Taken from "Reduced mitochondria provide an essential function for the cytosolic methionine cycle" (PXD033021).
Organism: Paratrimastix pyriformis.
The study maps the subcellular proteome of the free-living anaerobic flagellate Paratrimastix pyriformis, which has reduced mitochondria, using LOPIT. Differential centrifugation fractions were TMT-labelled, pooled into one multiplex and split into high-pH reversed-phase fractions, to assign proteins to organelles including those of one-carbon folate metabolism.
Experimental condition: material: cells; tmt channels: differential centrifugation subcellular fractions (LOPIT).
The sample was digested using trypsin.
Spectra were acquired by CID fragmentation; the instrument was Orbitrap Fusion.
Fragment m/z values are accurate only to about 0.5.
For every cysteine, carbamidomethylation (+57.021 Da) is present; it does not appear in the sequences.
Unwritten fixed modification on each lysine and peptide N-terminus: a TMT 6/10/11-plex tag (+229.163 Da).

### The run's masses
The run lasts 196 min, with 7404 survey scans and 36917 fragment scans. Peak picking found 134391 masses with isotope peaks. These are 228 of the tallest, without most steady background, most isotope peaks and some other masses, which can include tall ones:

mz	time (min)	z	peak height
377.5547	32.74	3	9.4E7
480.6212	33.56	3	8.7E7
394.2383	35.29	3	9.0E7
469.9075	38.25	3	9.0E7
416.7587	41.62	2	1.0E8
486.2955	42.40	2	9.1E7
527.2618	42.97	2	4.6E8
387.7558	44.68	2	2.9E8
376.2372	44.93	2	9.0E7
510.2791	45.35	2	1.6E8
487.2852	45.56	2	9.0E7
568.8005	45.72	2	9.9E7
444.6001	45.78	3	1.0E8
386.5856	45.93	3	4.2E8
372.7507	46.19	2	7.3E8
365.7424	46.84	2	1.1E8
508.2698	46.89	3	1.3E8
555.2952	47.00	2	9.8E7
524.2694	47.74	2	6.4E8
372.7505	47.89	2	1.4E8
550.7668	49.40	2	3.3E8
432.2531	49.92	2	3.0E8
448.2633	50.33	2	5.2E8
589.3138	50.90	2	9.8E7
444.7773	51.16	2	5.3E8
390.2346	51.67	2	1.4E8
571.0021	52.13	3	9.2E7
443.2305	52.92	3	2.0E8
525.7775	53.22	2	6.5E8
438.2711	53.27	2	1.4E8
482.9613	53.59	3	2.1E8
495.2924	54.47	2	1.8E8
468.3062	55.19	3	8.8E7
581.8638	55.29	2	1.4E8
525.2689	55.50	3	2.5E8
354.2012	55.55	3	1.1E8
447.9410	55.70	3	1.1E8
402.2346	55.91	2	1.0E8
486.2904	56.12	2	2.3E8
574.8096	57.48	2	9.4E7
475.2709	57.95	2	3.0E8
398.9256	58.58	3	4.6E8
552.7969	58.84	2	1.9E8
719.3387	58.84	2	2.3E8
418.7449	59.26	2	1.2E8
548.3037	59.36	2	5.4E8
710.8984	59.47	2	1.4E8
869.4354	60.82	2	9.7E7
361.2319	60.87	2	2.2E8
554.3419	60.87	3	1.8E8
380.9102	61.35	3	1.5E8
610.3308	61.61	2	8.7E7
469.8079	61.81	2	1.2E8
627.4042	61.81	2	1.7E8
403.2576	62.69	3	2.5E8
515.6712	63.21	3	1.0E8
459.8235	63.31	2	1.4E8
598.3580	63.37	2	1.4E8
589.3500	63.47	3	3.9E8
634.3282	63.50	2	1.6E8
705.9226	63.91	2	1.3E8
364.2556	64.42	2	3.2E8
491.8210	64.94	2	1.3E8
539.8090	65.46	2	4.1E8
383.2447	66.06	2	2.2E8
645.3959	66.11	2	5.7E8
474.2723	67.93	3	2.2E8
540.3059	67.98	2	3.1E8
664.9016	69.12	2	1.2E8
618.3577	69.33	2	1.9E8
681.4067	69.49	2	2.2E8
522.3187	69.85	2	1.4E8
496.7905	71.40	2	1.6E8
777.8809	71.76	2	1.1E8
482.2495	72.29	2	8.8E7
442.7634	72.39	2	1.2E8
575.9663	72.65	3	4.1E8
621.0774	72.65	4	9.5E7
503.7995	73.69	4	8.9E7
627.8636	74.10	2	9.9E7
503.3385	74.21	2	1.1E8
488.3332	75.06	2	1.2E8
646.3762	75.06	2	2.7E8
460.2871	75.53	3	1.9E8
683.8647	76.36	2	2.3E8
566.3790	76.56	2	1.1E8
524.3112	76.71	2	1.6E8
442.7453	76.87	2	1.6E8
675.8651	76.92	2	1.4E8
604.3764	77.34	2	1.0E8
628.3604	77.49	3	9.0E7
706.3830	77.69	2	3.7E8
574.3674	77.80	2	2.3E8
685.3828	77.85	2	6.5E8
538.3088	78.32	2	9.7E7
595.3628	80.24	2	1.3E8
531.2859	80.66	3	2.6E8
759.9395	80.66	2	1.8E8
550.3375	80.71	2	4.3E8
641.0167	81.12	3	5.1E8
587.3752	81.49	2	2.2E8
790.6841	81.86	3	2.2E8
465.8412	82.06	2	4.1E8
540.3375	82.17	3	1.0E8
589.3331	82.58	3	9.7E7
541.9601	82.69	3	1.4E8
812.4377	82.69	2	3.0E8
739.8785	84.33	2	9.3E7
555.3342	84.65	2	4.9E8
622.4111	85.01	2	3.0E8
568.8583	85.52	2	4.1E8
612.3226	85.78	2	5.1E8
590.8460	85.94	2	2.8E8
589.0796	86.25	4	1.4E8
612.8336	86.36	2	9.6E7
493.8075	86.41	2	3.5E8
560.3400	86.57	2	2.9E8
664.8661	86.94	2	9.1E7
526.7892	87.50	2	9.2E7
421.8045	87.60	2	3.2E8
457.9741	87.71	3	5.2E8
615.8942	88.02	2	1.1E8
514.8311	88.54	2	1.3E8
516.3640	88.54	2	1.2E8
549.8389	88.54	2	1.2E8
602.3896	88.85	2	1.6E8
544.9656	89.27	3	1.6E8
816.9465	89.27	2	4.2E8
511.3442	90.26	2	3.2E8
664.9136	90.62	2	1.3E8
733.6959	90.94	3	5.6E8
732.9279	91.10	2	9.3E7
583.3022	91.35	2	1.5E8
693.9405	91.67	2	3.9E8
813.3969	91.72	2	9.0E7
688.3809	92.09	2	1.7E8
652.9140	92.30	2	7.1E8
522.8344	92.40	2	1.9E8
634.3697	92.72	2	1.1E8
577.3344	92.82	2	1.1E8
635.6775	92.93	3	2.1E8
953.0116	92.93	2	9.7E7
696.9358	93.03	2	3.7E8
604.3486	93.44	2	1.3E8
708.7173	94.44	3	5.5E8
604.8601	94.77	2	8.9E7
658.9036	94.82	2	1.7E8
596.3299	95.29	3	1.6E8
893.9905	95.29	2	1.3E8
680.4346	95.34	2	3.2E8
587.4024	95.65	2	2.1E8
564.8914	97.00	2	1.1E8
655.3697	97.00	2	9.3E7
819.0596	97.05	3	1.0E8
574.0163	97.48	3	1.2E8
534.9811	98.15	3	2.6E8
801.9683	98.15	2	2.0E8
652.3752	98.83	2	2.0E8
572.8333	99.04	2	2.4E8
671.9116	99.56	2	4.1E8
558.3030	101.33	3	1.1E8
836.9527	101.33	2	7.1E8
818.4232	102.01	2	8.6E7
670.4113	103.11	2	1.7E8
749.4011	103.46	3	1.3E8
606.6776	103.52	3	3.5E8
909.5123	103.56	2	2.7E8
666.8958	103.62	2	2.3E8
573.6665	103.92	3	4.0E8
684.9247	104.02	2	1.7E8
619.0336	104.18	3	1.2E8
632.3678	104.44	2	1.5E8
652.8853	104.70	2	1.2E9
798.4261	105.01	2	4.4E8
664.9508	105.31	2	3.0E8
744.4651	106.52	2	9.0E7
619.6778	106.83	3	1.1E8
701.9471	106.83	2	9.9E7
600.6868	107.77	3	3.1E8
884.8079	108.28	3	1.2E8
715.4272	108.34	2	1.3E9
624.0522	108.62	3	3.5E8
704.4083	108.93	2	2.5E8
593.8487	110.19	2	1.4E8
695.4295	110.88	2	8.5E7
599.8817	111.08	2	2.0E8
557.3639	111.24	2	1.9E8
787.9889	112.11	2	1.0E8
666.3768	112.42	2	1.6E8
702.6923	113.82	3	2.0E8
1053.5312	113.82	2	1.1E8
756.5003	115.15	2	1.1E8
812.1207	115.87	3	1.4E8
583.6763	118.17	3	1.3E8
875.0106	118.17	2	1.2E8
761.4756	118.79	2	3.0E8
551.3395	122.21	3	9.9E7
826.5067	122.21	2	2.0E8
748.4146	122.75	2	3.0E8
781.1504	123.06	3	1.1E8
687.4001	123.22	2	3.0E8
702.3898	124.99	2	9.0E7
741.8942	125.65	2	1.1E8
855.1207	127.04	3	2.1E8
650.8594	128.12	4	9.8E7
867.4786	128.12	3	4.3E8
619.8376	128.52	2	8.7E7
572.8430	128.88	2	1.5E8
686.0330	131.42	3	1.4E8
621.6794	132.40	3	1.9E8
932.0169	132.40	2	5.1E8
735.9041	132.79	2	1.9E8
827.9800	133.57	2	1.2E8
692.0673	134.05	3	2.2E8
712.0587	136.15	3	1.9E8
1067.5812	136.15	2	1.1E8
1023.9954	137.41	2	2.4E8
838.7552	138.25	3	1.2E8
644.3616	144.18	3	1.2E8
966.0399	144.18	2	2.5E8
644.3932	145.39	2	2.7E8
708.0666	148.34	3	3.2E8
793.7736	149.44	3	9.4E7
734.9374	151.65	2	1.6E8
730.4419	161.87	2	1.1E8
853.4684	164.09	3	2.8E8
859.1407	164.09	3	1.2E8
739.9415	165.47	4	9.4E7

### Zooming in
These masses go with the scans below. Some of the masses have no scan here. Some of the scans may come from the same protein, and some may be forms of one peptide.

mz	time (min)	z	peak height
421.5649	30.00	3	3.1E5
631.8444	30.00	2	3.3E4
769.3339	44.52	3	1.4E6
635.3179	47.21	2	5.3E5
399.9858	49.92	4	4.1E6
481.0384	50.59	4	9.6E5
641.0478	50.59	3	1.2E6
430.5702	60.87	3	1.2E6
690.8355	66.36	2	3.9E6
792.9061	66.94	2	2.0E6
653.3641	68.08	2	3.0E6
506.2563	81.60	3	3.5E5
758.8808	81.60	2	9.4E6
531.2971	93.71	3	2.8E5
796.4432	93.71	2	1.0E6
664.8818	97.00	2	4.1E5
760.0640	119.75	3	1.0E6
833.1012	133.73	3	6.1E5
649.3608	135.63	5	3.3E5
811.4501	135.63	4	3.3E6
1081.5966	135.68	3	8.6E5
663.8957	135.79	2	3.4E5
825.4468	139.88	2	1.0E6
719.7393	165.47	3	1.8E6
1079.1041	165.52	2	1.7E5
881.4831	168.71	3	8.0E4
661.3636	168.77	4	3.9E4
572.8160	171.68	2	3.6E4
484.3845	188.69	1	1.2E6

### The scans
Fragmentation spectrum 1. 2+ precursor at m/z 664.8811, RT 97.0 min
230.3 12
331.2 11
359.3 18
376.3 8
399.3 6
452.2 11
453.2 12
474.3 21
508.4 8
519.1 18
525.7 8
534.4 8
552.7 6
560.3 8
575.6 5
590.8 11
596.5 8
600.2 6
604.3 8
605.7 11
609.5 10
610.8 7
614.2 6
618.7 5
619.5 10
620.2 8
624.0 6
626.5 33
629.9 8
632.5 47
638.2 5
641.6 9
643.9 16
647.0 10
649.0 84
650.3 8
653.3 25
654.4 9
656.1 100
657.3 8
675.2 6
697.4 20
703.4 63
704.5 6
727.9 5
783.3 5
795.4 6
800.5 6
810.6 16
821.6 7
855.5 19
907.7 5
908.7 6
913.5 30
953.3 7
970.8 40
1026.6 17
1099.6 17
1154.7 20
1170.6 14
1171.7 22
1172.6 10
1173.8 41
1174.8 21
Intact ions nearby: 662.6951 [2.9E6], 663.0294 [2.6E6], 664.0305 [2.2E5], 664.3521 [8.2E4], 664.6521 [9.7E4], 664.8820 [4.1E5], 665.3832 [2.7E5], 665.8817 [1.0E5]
Candidate sequences:
* ECLAPLLQR | 99%
From: Uncharacterized protein (PAPYR_3729, A0ABQ8ULE0)
Identified fragments: 626.5: y5+, 697.4: y6+, 810.6: y7+, 970.8: y8+, 359.3: b1+, 632.5: b3+, 703.4: b4+, 800.5: b5+, 913.5: b6+, 1026.6: b7+, 1154.7: b8+, 399.3: y3-NH3+, 609.5: y5-NH3+, 614.2: b3-H2O+, 331.2: a1+, 604.3: a3+, 656.1: precursor-H2O++, 704.5: b4+ isotope

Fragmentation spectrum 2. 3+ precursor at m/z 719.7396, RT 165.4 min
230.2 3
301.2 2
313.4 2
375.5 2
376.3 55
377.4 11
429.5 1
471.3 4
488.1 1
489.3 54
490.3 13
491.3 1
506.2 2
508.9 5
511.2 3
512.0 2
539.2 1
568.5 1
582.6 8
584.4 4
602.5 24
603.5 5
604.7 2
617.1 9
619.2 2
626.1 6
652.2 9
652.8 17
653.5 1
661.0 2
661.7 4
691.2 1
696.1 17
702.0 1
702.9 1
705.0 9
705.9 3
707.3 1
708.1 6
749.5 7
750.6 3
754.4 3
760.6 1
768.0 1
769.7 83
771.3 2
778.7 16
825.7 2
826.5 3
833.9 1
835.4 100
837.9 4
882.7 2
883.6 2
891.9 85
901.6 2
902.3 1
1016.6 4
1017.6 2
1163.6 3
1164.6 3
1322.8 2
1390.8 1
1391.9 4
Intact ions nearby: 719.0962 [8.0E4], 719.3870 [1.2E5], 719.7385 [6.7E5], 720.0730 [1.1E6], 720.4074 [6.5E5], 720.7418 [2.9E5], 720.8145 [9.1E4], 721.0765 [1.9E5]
Candidate sequences:
* APLDQFDFSASFLLK | 99%
From: Maspardin (PAPYR_4260, A0ABQ8UPT6)
Identified fragments: 376.3: y1+, 489.3: y2+, 602.5: y3+, 749.5: y4+, 375.5: y4++, 301.2: b1+, 754.4: b5+, 901.6: b6+, 1016.6: b7+, 508.9: b7++, 1163.6: b8+, 582.6: b8++, 626.1: b9++, 705.0: b11++, 778.7: b12++, 891.9: b14++, 471.3: y2-H2O+, 584.4: y3-H2O+, 617.1: b9-H2O++, 652.2: b10-H2O++, 696.1: b11-H2O++, 769.7: b12-H2O++, 377.4: y1+ isotope, 490.3: y2+ isotope, 603.5: y3+ isotope, 750.6: y4+ isotope, 1017.6: b7+ isotope, 1164.6: b8+ isotope

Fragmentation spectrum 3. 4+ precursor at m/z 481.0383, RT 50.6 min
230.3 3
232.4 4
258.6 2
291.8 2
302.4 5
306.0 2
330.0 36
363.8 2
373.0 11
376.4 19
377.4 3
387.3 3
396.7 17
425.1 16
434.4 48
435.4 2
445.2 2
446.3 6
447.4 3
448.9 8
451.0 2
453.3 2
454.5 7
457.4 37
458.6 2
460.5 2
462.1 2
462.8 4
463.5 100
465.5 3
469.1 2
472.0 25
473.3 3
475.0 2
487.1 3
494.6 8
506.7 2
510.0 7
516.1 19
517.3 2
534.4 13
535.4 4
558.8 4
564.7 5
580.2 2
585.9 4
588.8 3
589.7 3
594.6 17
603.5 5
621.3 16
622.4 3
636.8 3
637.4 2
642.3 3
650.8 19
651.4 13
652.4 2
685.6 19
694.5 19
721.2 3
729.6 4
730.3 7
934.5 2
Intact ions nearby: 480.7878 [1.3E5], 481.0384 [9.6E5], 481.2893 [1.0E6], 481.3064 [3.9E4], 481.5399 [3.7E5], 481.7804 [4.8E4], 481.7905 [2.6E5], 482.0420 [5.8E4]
Candidate sequences:
* RKEDEALSASK | 95%
From: CDK5 regulatory subunit-associated protein 3 (PAPYR_170, A0ABQ8UWW2)
Identified fragments: 376.4: y1+, 463.5: y2+, 534.4: y3+, 621.3: y4+, 934.5: y7+, 494.6: b4++, 558.8: b5++, 594.6: b6++, 396.7: b6+++, 650.8: b7++, 434.4: b7+++, 694.5: b8++, 685.6: b8-H2O++, 516.1: b10+++ or y8-H2O++, 377.4: y1+ isotope, 535.4: y3+ isotope, 622.4: y4+ isotope

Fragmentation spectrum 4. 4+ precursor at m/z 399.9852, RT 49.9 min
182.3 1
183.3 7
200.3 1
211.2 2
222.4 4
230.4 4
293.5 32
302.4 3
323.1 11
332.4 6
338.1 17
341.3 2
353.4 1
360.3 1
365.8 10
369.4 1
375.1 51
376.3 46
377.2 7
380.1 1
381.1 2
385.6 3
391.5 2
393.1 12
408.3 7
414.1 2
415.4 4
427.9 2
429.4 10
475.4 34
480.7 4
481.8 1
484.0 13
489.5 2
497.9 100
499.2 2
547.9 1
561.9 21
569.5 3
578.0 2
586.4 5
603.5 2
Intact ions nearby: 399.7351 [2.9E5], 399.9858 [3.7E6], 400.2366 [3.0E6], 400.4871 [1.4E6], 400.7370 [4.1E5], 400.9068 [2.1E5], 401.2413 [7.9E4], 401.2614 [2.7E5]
Candidate sequences:
* GRPWMHQVK | 75%
From: Dipeptidyl aminopeptidase B (PAPYR_5203, A0ABQ8UI67), if the peptide is right
Identified fragments: 475.4: y2+, 578.0: y7++, 429.4: b5++, 497.9: b6++, 561.9: b7++, 375.1: b7+++, 586.4: y3-NH3+, 415.4: a2+

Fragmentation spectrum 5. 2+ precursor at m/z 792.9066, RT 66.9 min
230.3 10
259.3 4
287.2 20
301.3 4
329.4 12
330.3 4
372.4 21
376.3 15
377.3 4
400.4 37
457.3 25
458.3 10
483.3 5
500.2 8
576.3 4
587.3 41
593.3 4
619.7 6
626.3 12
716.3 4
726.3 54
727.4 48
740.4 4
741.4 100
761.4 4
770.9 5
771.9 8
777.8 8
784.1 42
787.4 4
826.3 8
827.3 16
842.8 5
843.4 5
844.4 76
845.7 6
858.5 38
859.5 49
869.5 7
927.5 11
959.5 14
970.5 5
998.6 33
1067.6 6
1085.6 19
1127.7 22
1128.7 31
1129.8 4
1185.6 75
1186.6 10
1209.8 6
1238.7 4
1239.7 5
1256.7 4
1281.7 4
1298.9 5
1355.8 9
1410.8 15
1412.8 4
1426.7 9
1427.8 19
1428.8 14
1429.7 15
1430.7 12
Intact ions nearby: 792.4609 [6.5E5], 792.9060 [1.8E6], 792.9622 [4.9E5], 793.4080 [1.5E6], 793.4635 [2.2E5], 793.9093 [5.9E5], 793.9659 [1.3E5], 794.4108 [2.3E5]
Candidate sequences:
* GLPEDQESPVER | 99%
From: Flagella associated protein (PAPYR_3879, A0ABQ8ULT4)
Identified fragments: 500.2: y4+, 587.3: y5+, 716.3: y6+, 844.4: y7+, 959.5: y8+, 1185.6: y10+, 593.3: y10++, 287.2: b1+, 400.4: b2+, 626.3: b4+, 741.4: b5+, 869.5: b6+, 998.6: b7+, 1085.6: b8+, 1281.7: b10+, 1410.8: b11+, 483.3: y4-NH3+, 827.3: y7-NH3+, 1067.6: b8-H2O+, 259.3: a1+, 372.4: a2+, 970.5: a7+, 784.1: precursor-H2O++, 1186.6: y10+ isotope

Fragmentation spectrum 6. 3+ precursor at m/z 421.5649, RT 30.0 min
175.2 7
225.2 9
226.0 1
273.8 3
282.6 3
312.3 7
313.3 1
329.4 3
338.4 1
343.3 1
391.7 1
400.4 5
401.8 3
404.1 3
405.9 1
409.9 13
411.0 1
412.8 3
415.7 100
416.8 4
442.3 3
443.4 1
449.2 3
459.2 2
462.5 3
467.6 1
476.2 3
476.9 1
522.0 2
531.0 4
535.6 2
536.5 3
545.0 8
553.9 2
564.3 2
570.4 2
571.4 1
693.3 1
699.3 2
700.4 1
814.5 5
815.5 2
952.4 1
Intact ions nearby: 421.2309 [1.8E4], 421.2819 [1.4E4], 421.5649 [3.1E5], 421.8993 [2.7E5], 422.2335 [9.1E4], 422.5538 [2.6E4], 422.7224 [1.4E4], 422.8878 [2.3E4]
Candidate sequences:
* VLQEDHHR | 99%
From: Flagella associated protein (PAPYR_3879, A0ABQ8ULT4)
Identified fragments: 175.2: y1+, 312.3: y2+, 449.2: y3+, 225.2: y3++, 564.3: y4+, 282.6: y4++, 693.3: y5+, 329.4: b1+, 442.3: b2+, 570.4: b3+, 814.5: b5+, 476.2: b6++, 545.0: b7++, 415.7: precursor-H2O+++, 443.4: b2+ isotope, 815.5: b5+ isotope

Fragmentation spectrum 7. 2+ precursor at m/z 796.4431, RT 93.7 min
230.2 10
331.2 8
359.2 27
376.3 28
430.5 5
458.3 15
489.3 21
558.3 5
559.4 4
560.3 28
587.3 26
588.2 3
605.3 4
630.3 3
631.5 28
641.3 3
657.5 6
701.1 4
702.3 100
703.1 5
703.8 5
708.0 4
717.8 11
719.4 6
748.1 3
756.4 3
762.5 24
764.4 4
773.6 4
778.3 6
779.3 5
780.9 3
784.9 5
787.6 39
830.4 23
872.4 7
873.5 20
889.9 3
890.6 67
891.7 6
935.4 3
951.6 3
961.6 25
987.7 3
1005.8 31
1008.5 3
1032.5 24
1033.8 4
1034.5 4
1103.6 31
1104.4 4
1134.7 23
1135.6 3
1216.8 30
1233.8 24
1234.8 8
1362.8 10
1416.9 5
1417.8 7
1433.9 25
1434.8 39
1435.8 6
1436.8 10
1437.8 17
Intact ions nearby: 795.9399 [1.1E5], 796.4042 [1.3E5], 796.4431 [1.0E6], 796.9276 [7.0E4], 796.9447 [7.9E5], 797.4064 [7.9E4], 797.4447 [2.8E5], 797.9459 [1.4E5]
Candidate sequences:
* EVEDQMAALK | 99%
From: Dipeptidyl aminopeptidase B (PAPYR_5203, A0ABQ8UI67)
Identified fragments: 376.3: y1+, 489.3: y2+, 560.3: y3+, 631.5: y4+, 762.5: y5+, 890.6: y6+, 1005.8: y7+, 1134.7: y8+, 1233.8: y9+, 359.2: b1+, 458.3: b2+, 587.3: b3+, 702.3: b4+, 830.4: b5+, 961.6: b6+, 1032.5: b7+, 1103.6: b8+, 873.5: y6-NH3+, 987.7: y7-H2O+, 331.2: a1+, 430.5: a2+, 1216.8: b9+ or y9-NH3+, 787.6: precursor-H2O++, 588.2: b3+ isotope, 703.1: b4+ isotope, 891.7: y6+ isotope, 1104.4: b8+ isotope, 1135.6: y8+ isotope, 1234.8: y9+ isotope

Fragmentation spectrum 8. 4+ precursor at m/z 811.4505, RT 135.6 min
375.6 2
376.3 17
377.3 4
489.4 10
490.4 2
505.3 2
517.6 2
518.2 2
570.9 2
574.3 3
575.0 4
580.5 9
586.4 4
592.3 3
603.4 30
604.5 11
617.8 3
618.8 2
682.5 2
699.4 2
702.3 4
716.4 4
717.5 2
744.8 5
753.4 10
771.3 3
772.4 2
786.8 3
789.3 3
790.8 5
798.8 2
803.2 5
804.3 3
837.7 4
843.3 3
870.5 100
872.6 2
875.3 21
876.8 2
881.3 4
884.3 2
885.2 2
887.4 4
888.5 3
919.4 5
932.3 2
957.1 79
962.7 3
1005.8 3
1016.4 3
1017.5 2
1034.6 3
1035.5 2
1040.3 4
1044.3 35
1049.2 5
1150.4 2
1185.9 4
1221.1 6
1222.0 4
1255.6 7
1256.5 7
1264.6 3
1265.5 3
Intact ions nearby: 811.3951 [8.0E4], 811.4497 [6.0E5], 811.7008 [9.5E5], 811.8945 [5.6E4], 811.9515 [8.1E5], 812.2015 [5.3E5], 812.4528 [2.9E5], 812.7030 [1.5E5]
Candidate sequences:
* QMPTAEFISFKPSYPDAASINIK | 99%
From: Dipeptidyl aminopeptidase B (PAPYR_5203, A0ABQ8UI67)
Identified fragments: 376.3: y1+, 603.4: y3+, 716.4: y4+, 887.4: b6+, 1034.6: b7+, 489.4: y2+ or b2+, 870.5: b11++ or b6-NH3+, 377.3: y1+ isotope, 604.5: y3+ isotope, 717.5: y4+ isotope, 1035.5: b7+ isotope

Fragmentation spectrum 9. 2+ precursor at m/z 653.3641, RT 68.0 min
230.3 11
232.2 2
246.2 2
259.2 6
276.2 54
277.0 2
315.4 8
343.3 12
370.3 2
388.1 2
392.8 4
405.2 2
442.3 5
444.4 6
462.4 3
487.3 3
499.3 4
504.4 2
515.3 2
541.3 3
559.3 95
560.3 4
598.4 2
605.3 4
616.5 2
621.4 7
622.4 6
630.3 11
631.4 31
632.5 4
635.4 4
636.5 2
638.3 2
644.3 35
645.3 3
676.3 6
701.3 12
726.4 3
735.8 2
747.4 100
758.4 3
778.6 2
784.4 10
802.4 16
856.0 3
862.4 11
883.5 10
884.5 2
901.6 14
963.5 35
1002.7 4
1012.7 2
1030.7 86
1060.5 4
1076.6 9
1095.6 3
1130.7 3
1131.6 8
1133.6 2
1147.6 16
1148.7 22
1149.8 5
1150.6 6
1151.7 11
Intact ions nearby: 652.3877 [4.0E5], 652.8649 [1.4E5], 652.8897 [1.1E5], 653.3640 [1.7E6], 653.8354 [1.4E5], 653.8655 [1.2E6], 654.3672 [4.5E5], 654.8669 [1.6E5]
Candidate sequences:
* ITDAATVETR | 70%
* LTDAATVETR | 30%
From: Dipeptidyl aminopeptidase B (PAPYR_5203, A0ABQ8UI67)
Identified fragments, taking the likeliest candidate: 276.2: y2+, 405.2: y3+, 504.4: y4+, 605.3: y5+, 676.3: y6+, 747.4: y7+, 862.4: y8+, 963.5: y9+, 343.3: b1+, 444.4: b2+, 559.3: b3+, 630.3: b4+, 701.3: b5+, 802.4: b6+, 901.6: b7+, 1030.7: b8+, 1131.6: b9+, 259.2: y2-NH3+, 388.1: y3-NH3+, 487.3: y4-NH3+, 541.3: b3-H2O+, 784.4: b6-H2O+, 883.5: b7-H2O+, 1012.7: b8-H2O+, 315.4: a1+, 644.3: precursor-H2O++, 560.3: b3+ isotope, 884.5: b7-H2O+ isotope

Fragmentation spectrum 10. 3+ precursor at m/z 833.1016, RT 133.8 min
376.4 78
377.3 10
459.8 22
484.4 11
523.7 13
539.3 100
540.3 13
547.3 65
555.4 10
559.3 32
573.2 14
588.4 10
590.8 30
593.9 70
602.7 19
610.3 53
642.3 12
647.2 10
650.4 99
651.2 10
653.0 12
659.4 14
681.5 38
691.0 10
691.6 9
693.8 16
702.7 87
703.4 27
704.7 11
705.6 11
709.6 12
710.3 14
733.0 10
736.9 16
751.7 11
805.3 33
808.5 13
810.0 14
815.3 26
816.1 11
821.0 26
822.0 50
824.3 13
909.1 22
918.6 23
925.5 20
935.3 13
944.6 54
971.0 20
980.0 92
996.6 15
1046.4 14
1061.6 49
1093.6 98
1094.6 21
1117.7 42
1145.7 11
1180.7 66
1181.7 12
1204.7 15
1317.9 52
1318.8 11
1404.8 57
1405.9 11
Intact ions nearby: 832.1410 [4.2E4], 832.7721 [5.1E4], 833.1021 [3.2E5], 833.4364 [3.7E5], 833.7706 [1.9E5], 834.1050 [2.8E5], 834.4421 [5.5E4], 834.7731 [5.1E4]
Candidate sequences:
* LTMDDLQASLSPADEAAYK | 99%
From: Zeta toxin (PAPYR_9792, A0ABQ8U7K6)
Identified fragments: 376.4: y1+, 539.3: y2+, 610.3: y3+, 681.5: y4+, 925.5: y6+, 996.6: y7+, 1093.6: y8+, 1180.7: y9+, 590.8: y9++, 691.0: y11++, 805.3: b5+, 918.6: b6+, 1046.4: b7+, 1117.7: b8+, 1204.7: b9+, 602.7: b9++, 1317.9: b10+, 659.4: b10++, 1404.8: b11+, 702.7: b11++, 751.7: b12++, 909.1: b15++, 944.6: b16++, 980.0: b17++, 1061.6: b18++, 593.9: b9-H2O++, 650.4: b10-H2O++, 547.3: a3+ or y8++, 377.3: y1+ isotope, 540.3: y2+ isotope, 1094.6: y8+ isotope, 1181.7: y9+ isotope, 1318.8: b10+ isotope, 1405.9: b11+ isotope

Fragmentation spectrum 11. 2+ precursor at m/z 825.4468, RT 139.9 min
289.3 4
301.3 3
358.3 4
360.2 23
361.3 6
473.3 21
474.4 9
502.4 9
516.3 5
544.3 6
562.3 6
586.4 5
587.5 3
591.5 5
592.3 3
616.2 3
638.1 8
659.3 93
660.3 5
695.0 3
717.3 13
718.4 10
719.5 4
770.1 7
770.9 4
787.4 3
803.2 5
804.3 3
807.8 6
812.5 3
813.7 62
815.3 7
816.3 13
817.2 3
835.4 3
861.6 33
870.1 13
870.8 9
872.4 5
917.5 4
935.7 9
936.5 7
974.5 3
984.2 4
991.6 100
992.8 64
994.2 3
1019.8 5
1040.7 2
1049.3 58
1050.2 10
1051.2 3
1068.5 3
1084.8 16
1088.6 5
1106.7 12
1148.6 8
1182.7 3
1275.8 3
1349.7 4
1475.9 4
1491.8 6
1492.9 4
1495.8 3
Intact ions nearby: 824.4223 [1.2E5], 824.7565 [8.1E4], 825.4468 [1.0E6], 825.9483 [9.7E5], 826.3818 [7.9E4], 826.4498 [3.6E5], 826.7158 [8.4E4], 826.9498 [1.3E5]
Candidate sequences:
* AGWN(deam)GVGFETLLR | 99%
From: Uncharacterized protein (PAPYR_9567, A0ABQ8U828)
Identified fragments: 502.4: y4+, 991.6: y9+, 1106.7: y10+, 1349.7: y12+, 301.3: b1+, 358.3: b2+, 544.3: b3+, 659.3: b4+, 872.4: b7+, 1148.6: b9+, 1475.9: b12+, 917.5: y8-NH3+, 974.5: y9-NH3+, 1088.6: y10-H2O+, 516.3: a3+, 816.3: precursor-H2O++, 660.3: b4+ isotope

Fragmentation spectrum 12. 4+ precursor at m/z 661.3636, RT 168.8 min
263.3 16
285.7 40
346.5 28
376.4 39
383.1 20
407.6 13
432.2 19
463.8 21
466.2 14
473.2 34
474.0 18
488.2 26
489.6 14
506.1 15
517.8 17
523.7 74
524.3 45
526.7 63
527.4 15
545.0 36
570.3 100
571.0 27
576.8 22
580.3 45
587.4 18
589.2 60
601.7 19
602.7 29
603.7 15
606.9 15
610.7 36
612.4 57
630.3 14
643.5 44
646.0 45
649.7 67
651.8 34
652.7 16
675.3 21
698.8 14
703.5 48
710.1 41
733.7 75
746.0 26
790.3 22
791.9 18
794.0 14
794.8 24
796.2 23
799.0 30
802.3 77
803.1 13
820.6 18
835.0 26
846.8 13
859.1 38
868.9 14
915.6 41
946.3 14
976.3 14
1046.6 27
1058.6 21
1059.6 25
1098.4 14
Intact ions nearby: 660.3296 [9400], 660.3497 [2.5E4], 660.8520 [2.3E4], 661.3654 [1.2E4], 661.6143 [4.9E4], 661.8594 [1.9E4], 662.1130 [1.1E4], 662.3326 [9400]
Candidate sequences:
* TALDCGQAMLEAIILDQPPK | 99%
From: Translation initiation factor eIF2B subunit epsilon (PAPYR_7385, A0ABQ8UH58)
Identified fragments: 376.4: y1+, 473.2: y2+, 570.3: y3+, 285.7: y3++, 463.8: y6++, 576.8: y8++, 733.7: y11++, 799.0: y12++, 630.3: b4+, 790.3: b5+, 1046.6: b8+, 646.0: b10++, 710.1: b11++, 746.0: b12++, 802.3: b13++, 859.1: b14++, 915.6: b15++, 612.4: y9++ or b4-H2O+

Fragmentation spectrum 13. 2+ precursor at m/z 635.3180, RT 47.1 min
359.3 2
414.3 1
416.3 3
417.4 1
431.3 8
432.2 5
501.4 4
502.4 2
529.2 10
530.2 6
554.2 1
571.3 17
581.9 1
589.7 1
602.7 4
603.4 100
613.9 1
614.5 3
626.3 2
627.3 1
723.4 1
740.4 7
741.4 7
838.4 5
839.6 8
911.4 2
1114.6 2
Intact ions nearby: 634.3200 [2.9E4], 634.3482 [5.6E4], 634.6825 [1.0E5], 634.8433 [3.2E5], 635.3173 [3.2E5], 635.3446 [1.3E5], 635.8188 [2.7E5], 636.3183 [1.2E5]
Candidate sequences:
* M(ox)AM(ox)QFQPR | 60%
From: 4Fe-4S ferredoxin (PAPYR_5507, A0ABQ8UHM7), if the peptide is right
Identified fragments: 723.4: b4+, 529.2: y4-H2O+, 431.3: b2-NH3+, 626.3: precursor-H2O++

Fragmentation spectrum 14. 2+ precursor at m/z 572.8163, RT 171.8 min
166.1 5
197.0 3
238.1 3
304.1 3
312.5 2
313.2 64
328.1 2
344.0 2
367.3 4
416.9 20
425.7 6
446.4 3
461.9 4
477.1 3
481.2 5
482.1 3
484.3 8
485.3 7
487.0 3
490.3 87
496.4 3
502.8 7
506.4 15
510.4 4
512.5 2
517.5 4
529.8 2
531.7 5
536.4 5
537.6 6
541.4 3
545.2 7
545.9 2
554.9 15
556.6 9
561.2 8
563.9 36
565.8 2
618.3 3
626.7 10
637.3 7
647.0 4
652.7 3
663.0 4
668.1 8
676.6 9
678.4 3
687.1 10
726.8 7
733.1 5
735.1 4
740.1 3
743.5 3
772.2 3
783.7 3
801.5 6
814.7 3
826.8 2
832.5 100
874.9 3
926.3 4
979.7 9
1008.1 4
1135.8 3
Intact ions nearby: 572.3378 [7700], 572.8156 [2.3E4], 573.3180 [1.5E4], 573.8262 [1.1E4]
Candidate sequences: unassigned

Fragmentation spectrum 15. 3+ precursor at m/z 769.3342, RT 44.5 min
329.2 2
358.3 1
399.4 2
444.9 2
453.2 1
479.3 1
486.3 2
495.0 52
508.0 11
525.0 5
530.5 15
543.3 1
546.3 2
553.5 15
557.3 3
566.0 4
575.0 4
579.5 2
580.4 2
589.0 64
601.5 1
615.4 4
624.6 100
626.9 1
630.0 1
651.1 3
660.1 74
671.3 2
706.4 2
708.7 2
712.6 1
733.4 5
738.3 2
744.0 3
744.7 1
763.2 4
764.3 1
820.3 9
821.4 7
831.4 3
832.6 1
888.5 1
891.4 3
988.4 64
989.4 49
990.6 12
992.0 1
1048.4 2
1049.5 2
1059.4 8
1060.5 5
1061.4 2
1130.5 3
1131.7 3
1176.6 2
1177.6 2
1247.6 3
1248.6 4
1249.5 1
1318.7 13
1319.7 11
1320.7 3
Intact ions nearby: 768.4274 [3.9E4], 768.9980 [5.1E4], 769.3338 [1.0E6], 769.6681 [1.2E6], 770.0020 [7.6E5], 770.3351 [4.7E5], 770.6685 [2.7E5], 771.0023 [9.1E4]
Candidate sequences:
* QQAGGCGCGAAAPAGGCGCGPR | 99%
From: 4Fe-4S ferredoxin (PAPYR_5507, A0ABQ8UHM7)
Identified fragments: 546.3: y5+, 763.2: y7+, 820.3: y8+, 891.4: y9+, 988.4: y10+, 495.0: y10++, 1059.4: y11+, 530.5: y11++, 1130.5: y12+, 486.3: b2+, 557.3: b3+, 831.4: b6+, 1048.4: b8+, 553.5: b9++, 589.0: b10++, 1247.6: b11+, 624.6: b11++, 1318.7: b12+, 660.1: b12++, 744.0: b14++, 615.4: b11-H2O++, 764.3: y7+ isotope, 832.6: b6+ isotope, 1049.5: b8+ isotope, 1060.5: y11+ isotope, 1319.7: b12+ isotope

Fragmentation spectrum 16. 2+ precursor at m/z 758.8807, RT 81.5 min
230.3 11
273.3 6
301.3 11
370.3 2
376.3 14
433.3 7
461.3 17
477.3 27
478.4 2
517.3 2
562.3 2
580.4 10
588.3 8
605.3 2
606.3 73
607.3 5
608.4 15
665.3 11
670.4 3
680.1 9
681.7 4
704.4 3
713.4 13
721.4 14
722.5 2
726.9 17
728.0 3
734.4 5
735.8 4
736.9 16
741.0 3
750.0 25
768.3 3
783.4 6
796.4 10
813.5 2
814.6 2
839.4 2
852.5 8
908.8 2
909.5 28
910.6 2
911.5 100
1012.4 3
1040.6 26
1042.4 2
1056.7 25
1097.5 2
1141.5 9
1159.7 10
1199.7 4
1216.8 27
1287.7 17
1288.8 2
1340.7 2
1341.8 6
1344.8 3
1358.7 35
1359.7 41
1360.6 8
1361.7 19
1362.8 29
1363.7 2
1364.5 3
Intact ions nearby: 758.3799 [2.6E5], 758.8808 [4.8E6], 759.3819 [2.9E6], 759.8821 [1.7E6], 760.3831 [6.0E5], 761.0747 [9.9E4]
Candidate sequences:
* ACFGMDETK | 99%
From: Maspardin (PAPYR_4260, A0ABQ8UPT6)
Identified fragments: 376.3: y1+, 477.3: y2+, 606.3: y3+, 721.4: y4+, 852.5: y5+, 909.5: y6+, 1056.7: y7+, 1216.8: y8+, 301.3: b1+, 461.3: b2+, 608.4: b3+, 665.3: b4+, 796.4: b5+, 911.5: b6+, 1040.6: b7+, 1141.5: b8+, 588.3: y3-H2O+, 704.4: y4-NH3+, 1199.7: y8-NH3+, 273.3: a1+, 433.3: a2+, 580.4: a3+, 1012.4: a7+, 750.0: precursor-H2O++, 478.4: y2+ isotope, 607.3: y3+ isotope, 722.5: y4+ isotope, 910.6: y6+ isotope

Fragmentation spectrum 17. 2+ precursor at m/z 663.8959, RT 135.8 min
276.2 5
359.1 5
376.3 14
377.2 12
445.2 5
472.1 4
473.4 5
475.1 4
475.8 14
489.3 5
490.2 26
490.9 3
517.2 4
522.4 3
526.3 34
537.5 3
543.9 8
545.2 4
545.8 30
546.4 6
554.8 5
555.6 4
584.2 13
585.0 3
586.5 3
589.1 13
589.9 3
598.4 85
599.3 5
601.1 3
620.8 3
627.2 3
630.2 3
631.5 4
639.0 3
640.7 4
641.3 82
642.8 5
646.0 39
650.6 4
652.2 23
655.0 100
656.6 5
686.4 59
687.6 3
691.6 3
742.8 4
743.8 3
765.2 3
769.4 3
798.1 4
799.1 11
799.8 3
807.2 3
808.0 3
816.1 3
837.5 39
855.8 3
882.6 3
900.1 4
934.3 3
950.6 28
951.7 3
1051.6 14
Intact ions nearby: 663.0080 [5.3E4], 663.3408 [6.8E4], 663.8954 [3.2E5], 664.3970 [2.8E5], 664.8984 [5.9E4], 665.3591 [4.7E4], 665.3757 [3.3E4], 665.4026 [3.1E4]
Candidate sequences:
* AGSPVPVLTGSL | 99%
From: Dipeptidyl aminopeptidase B (PAPYR_5203, A0ABQ8UI67)
Identified fragments: 276.2: y3+, 377.2: y4+, 490.2: y5+, 589.1: y6+, 686.4: y7+, 882.6: y9+, 445.2: b3+, 641.3: b5+, 837.5: b7+, 950.6: b8+, 1051.6: b9+, 655.0: precursor-H2O++, 687.6: y7+ isotope, 951.7: b8+ isotope

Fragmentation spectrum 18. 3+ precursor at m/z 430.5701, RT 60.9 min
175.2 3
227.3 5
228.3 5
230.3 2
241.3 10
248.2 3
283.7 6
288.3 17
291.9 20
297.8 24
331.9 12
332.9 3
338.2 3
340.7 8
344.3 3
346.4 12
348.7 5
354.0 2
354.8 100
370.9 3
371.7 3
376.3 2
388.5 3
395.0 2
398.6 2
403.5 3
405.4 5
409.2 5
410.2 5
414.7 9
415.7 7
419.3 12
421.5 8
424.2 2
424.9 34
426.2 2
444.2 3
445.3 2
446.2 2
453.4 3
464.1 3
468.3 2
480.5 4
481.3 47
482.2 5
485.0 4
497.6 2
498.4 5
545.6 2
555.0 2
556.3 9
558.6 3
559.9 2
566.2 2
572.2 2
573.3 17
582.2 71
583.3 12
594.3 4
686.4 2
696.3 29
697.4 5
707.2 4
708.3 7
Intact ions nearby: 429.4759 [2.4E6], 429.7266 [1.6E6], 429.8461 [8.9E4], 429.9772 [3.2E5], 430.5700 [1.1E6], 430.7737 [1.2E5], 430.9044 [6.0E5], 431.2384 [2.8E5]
Candidate sequences:
* NHLNPFYR | 99%
From: Uncharacterized protein (PAPYR_9567, A0ABQ8U828)
Identified fragments: 175.2: y1+, 338.2: y2+, 582.2: y4+, 291.9: y4++, 696.3: y5+, 348.7: y5++, 405.4: y6++, 344.3: b1+, 481.3: b2+, 241.3: b2++, 594.3: b3+, 297.8: b3++, 708.3: b4+, 354.8: b4++, 424.9: precursor-H2O+++, 482.2: b2+ isotope, 583.3: y4+ isotope, 697.4: y5+ isotope

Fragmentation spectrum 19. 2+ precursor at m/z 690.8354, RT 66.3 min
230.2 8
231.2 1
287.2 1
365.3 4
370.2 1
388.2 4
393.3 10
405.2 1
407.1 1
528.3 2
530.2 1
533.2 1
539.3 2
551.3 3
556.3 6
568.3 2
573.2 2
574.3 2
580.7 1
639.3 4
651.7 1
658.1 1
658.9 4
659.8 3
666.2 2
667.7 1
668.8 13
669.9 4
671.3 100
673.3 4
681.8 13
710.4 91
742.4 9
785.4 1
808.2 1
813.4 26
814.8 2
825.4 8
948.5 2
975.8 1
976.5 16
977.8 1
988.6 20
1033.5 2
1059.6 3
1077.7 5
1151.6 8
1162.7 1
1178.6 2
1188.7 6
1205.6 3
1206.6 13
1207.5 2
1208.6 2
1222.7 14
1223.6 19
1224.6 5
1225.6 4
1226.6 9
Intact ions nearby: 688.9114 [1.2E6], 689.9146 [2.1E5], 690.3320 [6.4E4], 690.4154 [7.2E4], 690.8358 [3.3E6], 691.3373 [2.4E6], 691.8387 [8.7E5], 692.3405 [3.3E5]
Candidate sequences:
* YYDAAYTER | 99%
From: Dipeptidyl aminopeptidase B (PAPYR_5203, A0ABQ8UI67)
Identified fragments: 405.2: y3+, 568.3: y4+, 639.3: y5+, 710.4: y6+, 825.4: y7+, 988.6: y8+, 393.3: b1+, 556.3: b2+, 671.3: b3+, 742.4: b4+, 813.4: b5+, 976.5: b6+, 1077.7: b7+, 1206.6: b8+, 388.2: y3-NH3+, 551.3: y4-NH3+, 1059.6: b7-H2O+, 1188.7: b8-H2O+, 365.3: a1+, 528.3: a2+, 948.5: a6+, 681.8: precursor-H2O++, 1207.5: b8+ isotope

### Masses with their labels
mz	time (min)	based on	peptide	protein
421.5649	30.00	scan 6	VLQEDHHR	Flagella associated protein (A0ABQ8ULT4)
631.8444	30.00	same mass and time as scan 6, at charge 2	VLQEDHHR	Flagella associated protein (A0ABQ8ULT4)
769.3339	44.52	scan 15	QQAGGCGCGAAAPAGGCGCGPR	4Fe-4S ferredoxin (A0ABQ8UHM7)
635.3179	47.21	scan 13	M(ox)AM(ox)QFQPR (uncertain)	4Fe-4S ferredoxin (A0ABQ8UHM7), if the peptide is right
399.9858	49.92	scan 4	GRPWMHQVK (uncertain)	Dipeptidyl aminopeptidase B (A0ABQ8UI67), if the peptide is right
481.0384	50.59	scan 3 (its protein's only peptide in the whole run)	RKEDEALSASK	CDK5 regulatory subunit-associated protein 3 (A0ABQ8UWW2) (rests on one peptide)
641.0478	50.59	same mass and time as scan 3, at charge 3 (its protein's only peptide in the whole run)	RKEDEALSASK	CDK5 regulatory subunit-associated protein 3 (A0ABQ8UWW2) (rests on one peptide)
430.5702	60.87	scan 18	NHLNPFYR	Uncharacterized protein (A0ABQ8U828)
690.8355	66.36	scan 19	YYDAAYTER	Dipeptidyl aminopeptidase B (A0ABQ8UI67)
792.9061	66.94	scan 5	GLPEDQESPVER	Flagella associated protein (A0ABQ8ULT4)
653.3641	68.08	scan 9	ITDAATVETR (I or L uncertain)	Dipeptidyl aminopeptidase B (A0ABQ8UI67)
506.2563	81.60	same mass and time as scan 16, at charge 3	ACFGMDETK	Maspardin (A0ABQ8UPT6)
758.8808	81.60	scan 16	ACFGMDETK	Maspardin (A0ABQ8UPT6)
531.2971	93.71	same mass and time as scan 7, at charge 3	EVEDQMAALK	Dipeptidyl aminopeptidase B (A0ABQ8UI67)
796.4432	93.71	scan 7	EVEDQMAALK	Dipeptidyl aminopeptidase B (A0ABQ8UI67)
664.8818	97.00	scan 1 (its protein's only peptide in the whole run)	ECLAPLLQR	Uncharacterized protein (A0ABQ8ULE0) (rests on one peptide)
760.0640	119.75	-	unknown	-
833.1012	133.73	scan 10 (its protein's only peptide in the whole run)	LTMDDLQASLSPADEAAYK	Zeta toxin (A0ABQ8U7K6) (rests on one peptide)
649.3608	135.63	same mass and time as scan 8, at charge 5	QMPTAEFISFKPSYPDAASINIK	Dipeptidyl aminopeptidase B (A0ABQ8UI67)
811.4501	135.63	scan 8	QMPTAEFISFKPSYPDAASINIK	Dipeptidyl aminopeptidase B (A0ABQ8UI67)
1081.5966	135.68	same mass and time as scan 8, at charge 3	QMPTAEFISFKPSYPDAASINIK	Dipeptidyl aminopeptidase B (A0ABQ8UI67)
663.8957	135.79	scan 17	AGSPVPVLTGSL	Dipeptidyl aminopeptidase B (A0ABQ8UI67)
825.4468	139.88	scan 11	AGWN(deam)GVGFETLLR	Uncharacterized protein (A0ABQ8U828)
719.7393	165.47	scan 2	APLDQFDFSASFLLK	Maspardin (A0ABQ8UPT6)
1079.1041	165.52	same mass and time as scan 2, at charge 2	APLDQFDFSASFLLK	Maspardin (A0ABQ8UPT6)
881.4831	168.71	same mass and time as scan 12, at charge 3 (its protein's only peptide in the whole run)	TALDCGQAMLEAIILDQPPK	Translation initiation factor eIF2B subunit epsilon (A0ABQ8UH58) (rests on one peptide)
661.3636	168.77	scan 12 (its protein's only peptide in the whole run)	TALDCGQAMLEAIILDQPPK	Translation initiation factor eIF2B subunit epsilon (A0ABQ8UH58) (rests on one peptide)
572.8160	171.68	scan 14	unknown	-
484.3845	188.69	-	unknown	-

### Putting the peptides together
- Scans 2 and 16: 2 peptides of Maspardin (PAPYR_4260, A0ABQ8UPT6). These scans cover residues 31-39 and 151-165 of its 386 residues.
- Scans 5 and 6: 2 peptides of Flagella associated protein (PAPYR_3879, A0ABQ8ULT4). These scans cover residues 694-701 and 918-929 of its 973 residues.
- Scans 7, 8, 9, 17 and 19: 5 peptides of Dipeptidyl aminopeptidase B (PAPYR_5203, A0ABQ8UI67). These scans cover residues 222-231, 471-482, 536-558, 633-642 and 693-701 of its 817 residues. Scan 4 may belong here too.
- Scans 11 and 18: 2 peptides of Uncharacterized protein (PAPYR_9567, A0ABQ8U828). These scans cover residues 81-93 and 182-189 of its 358 residues.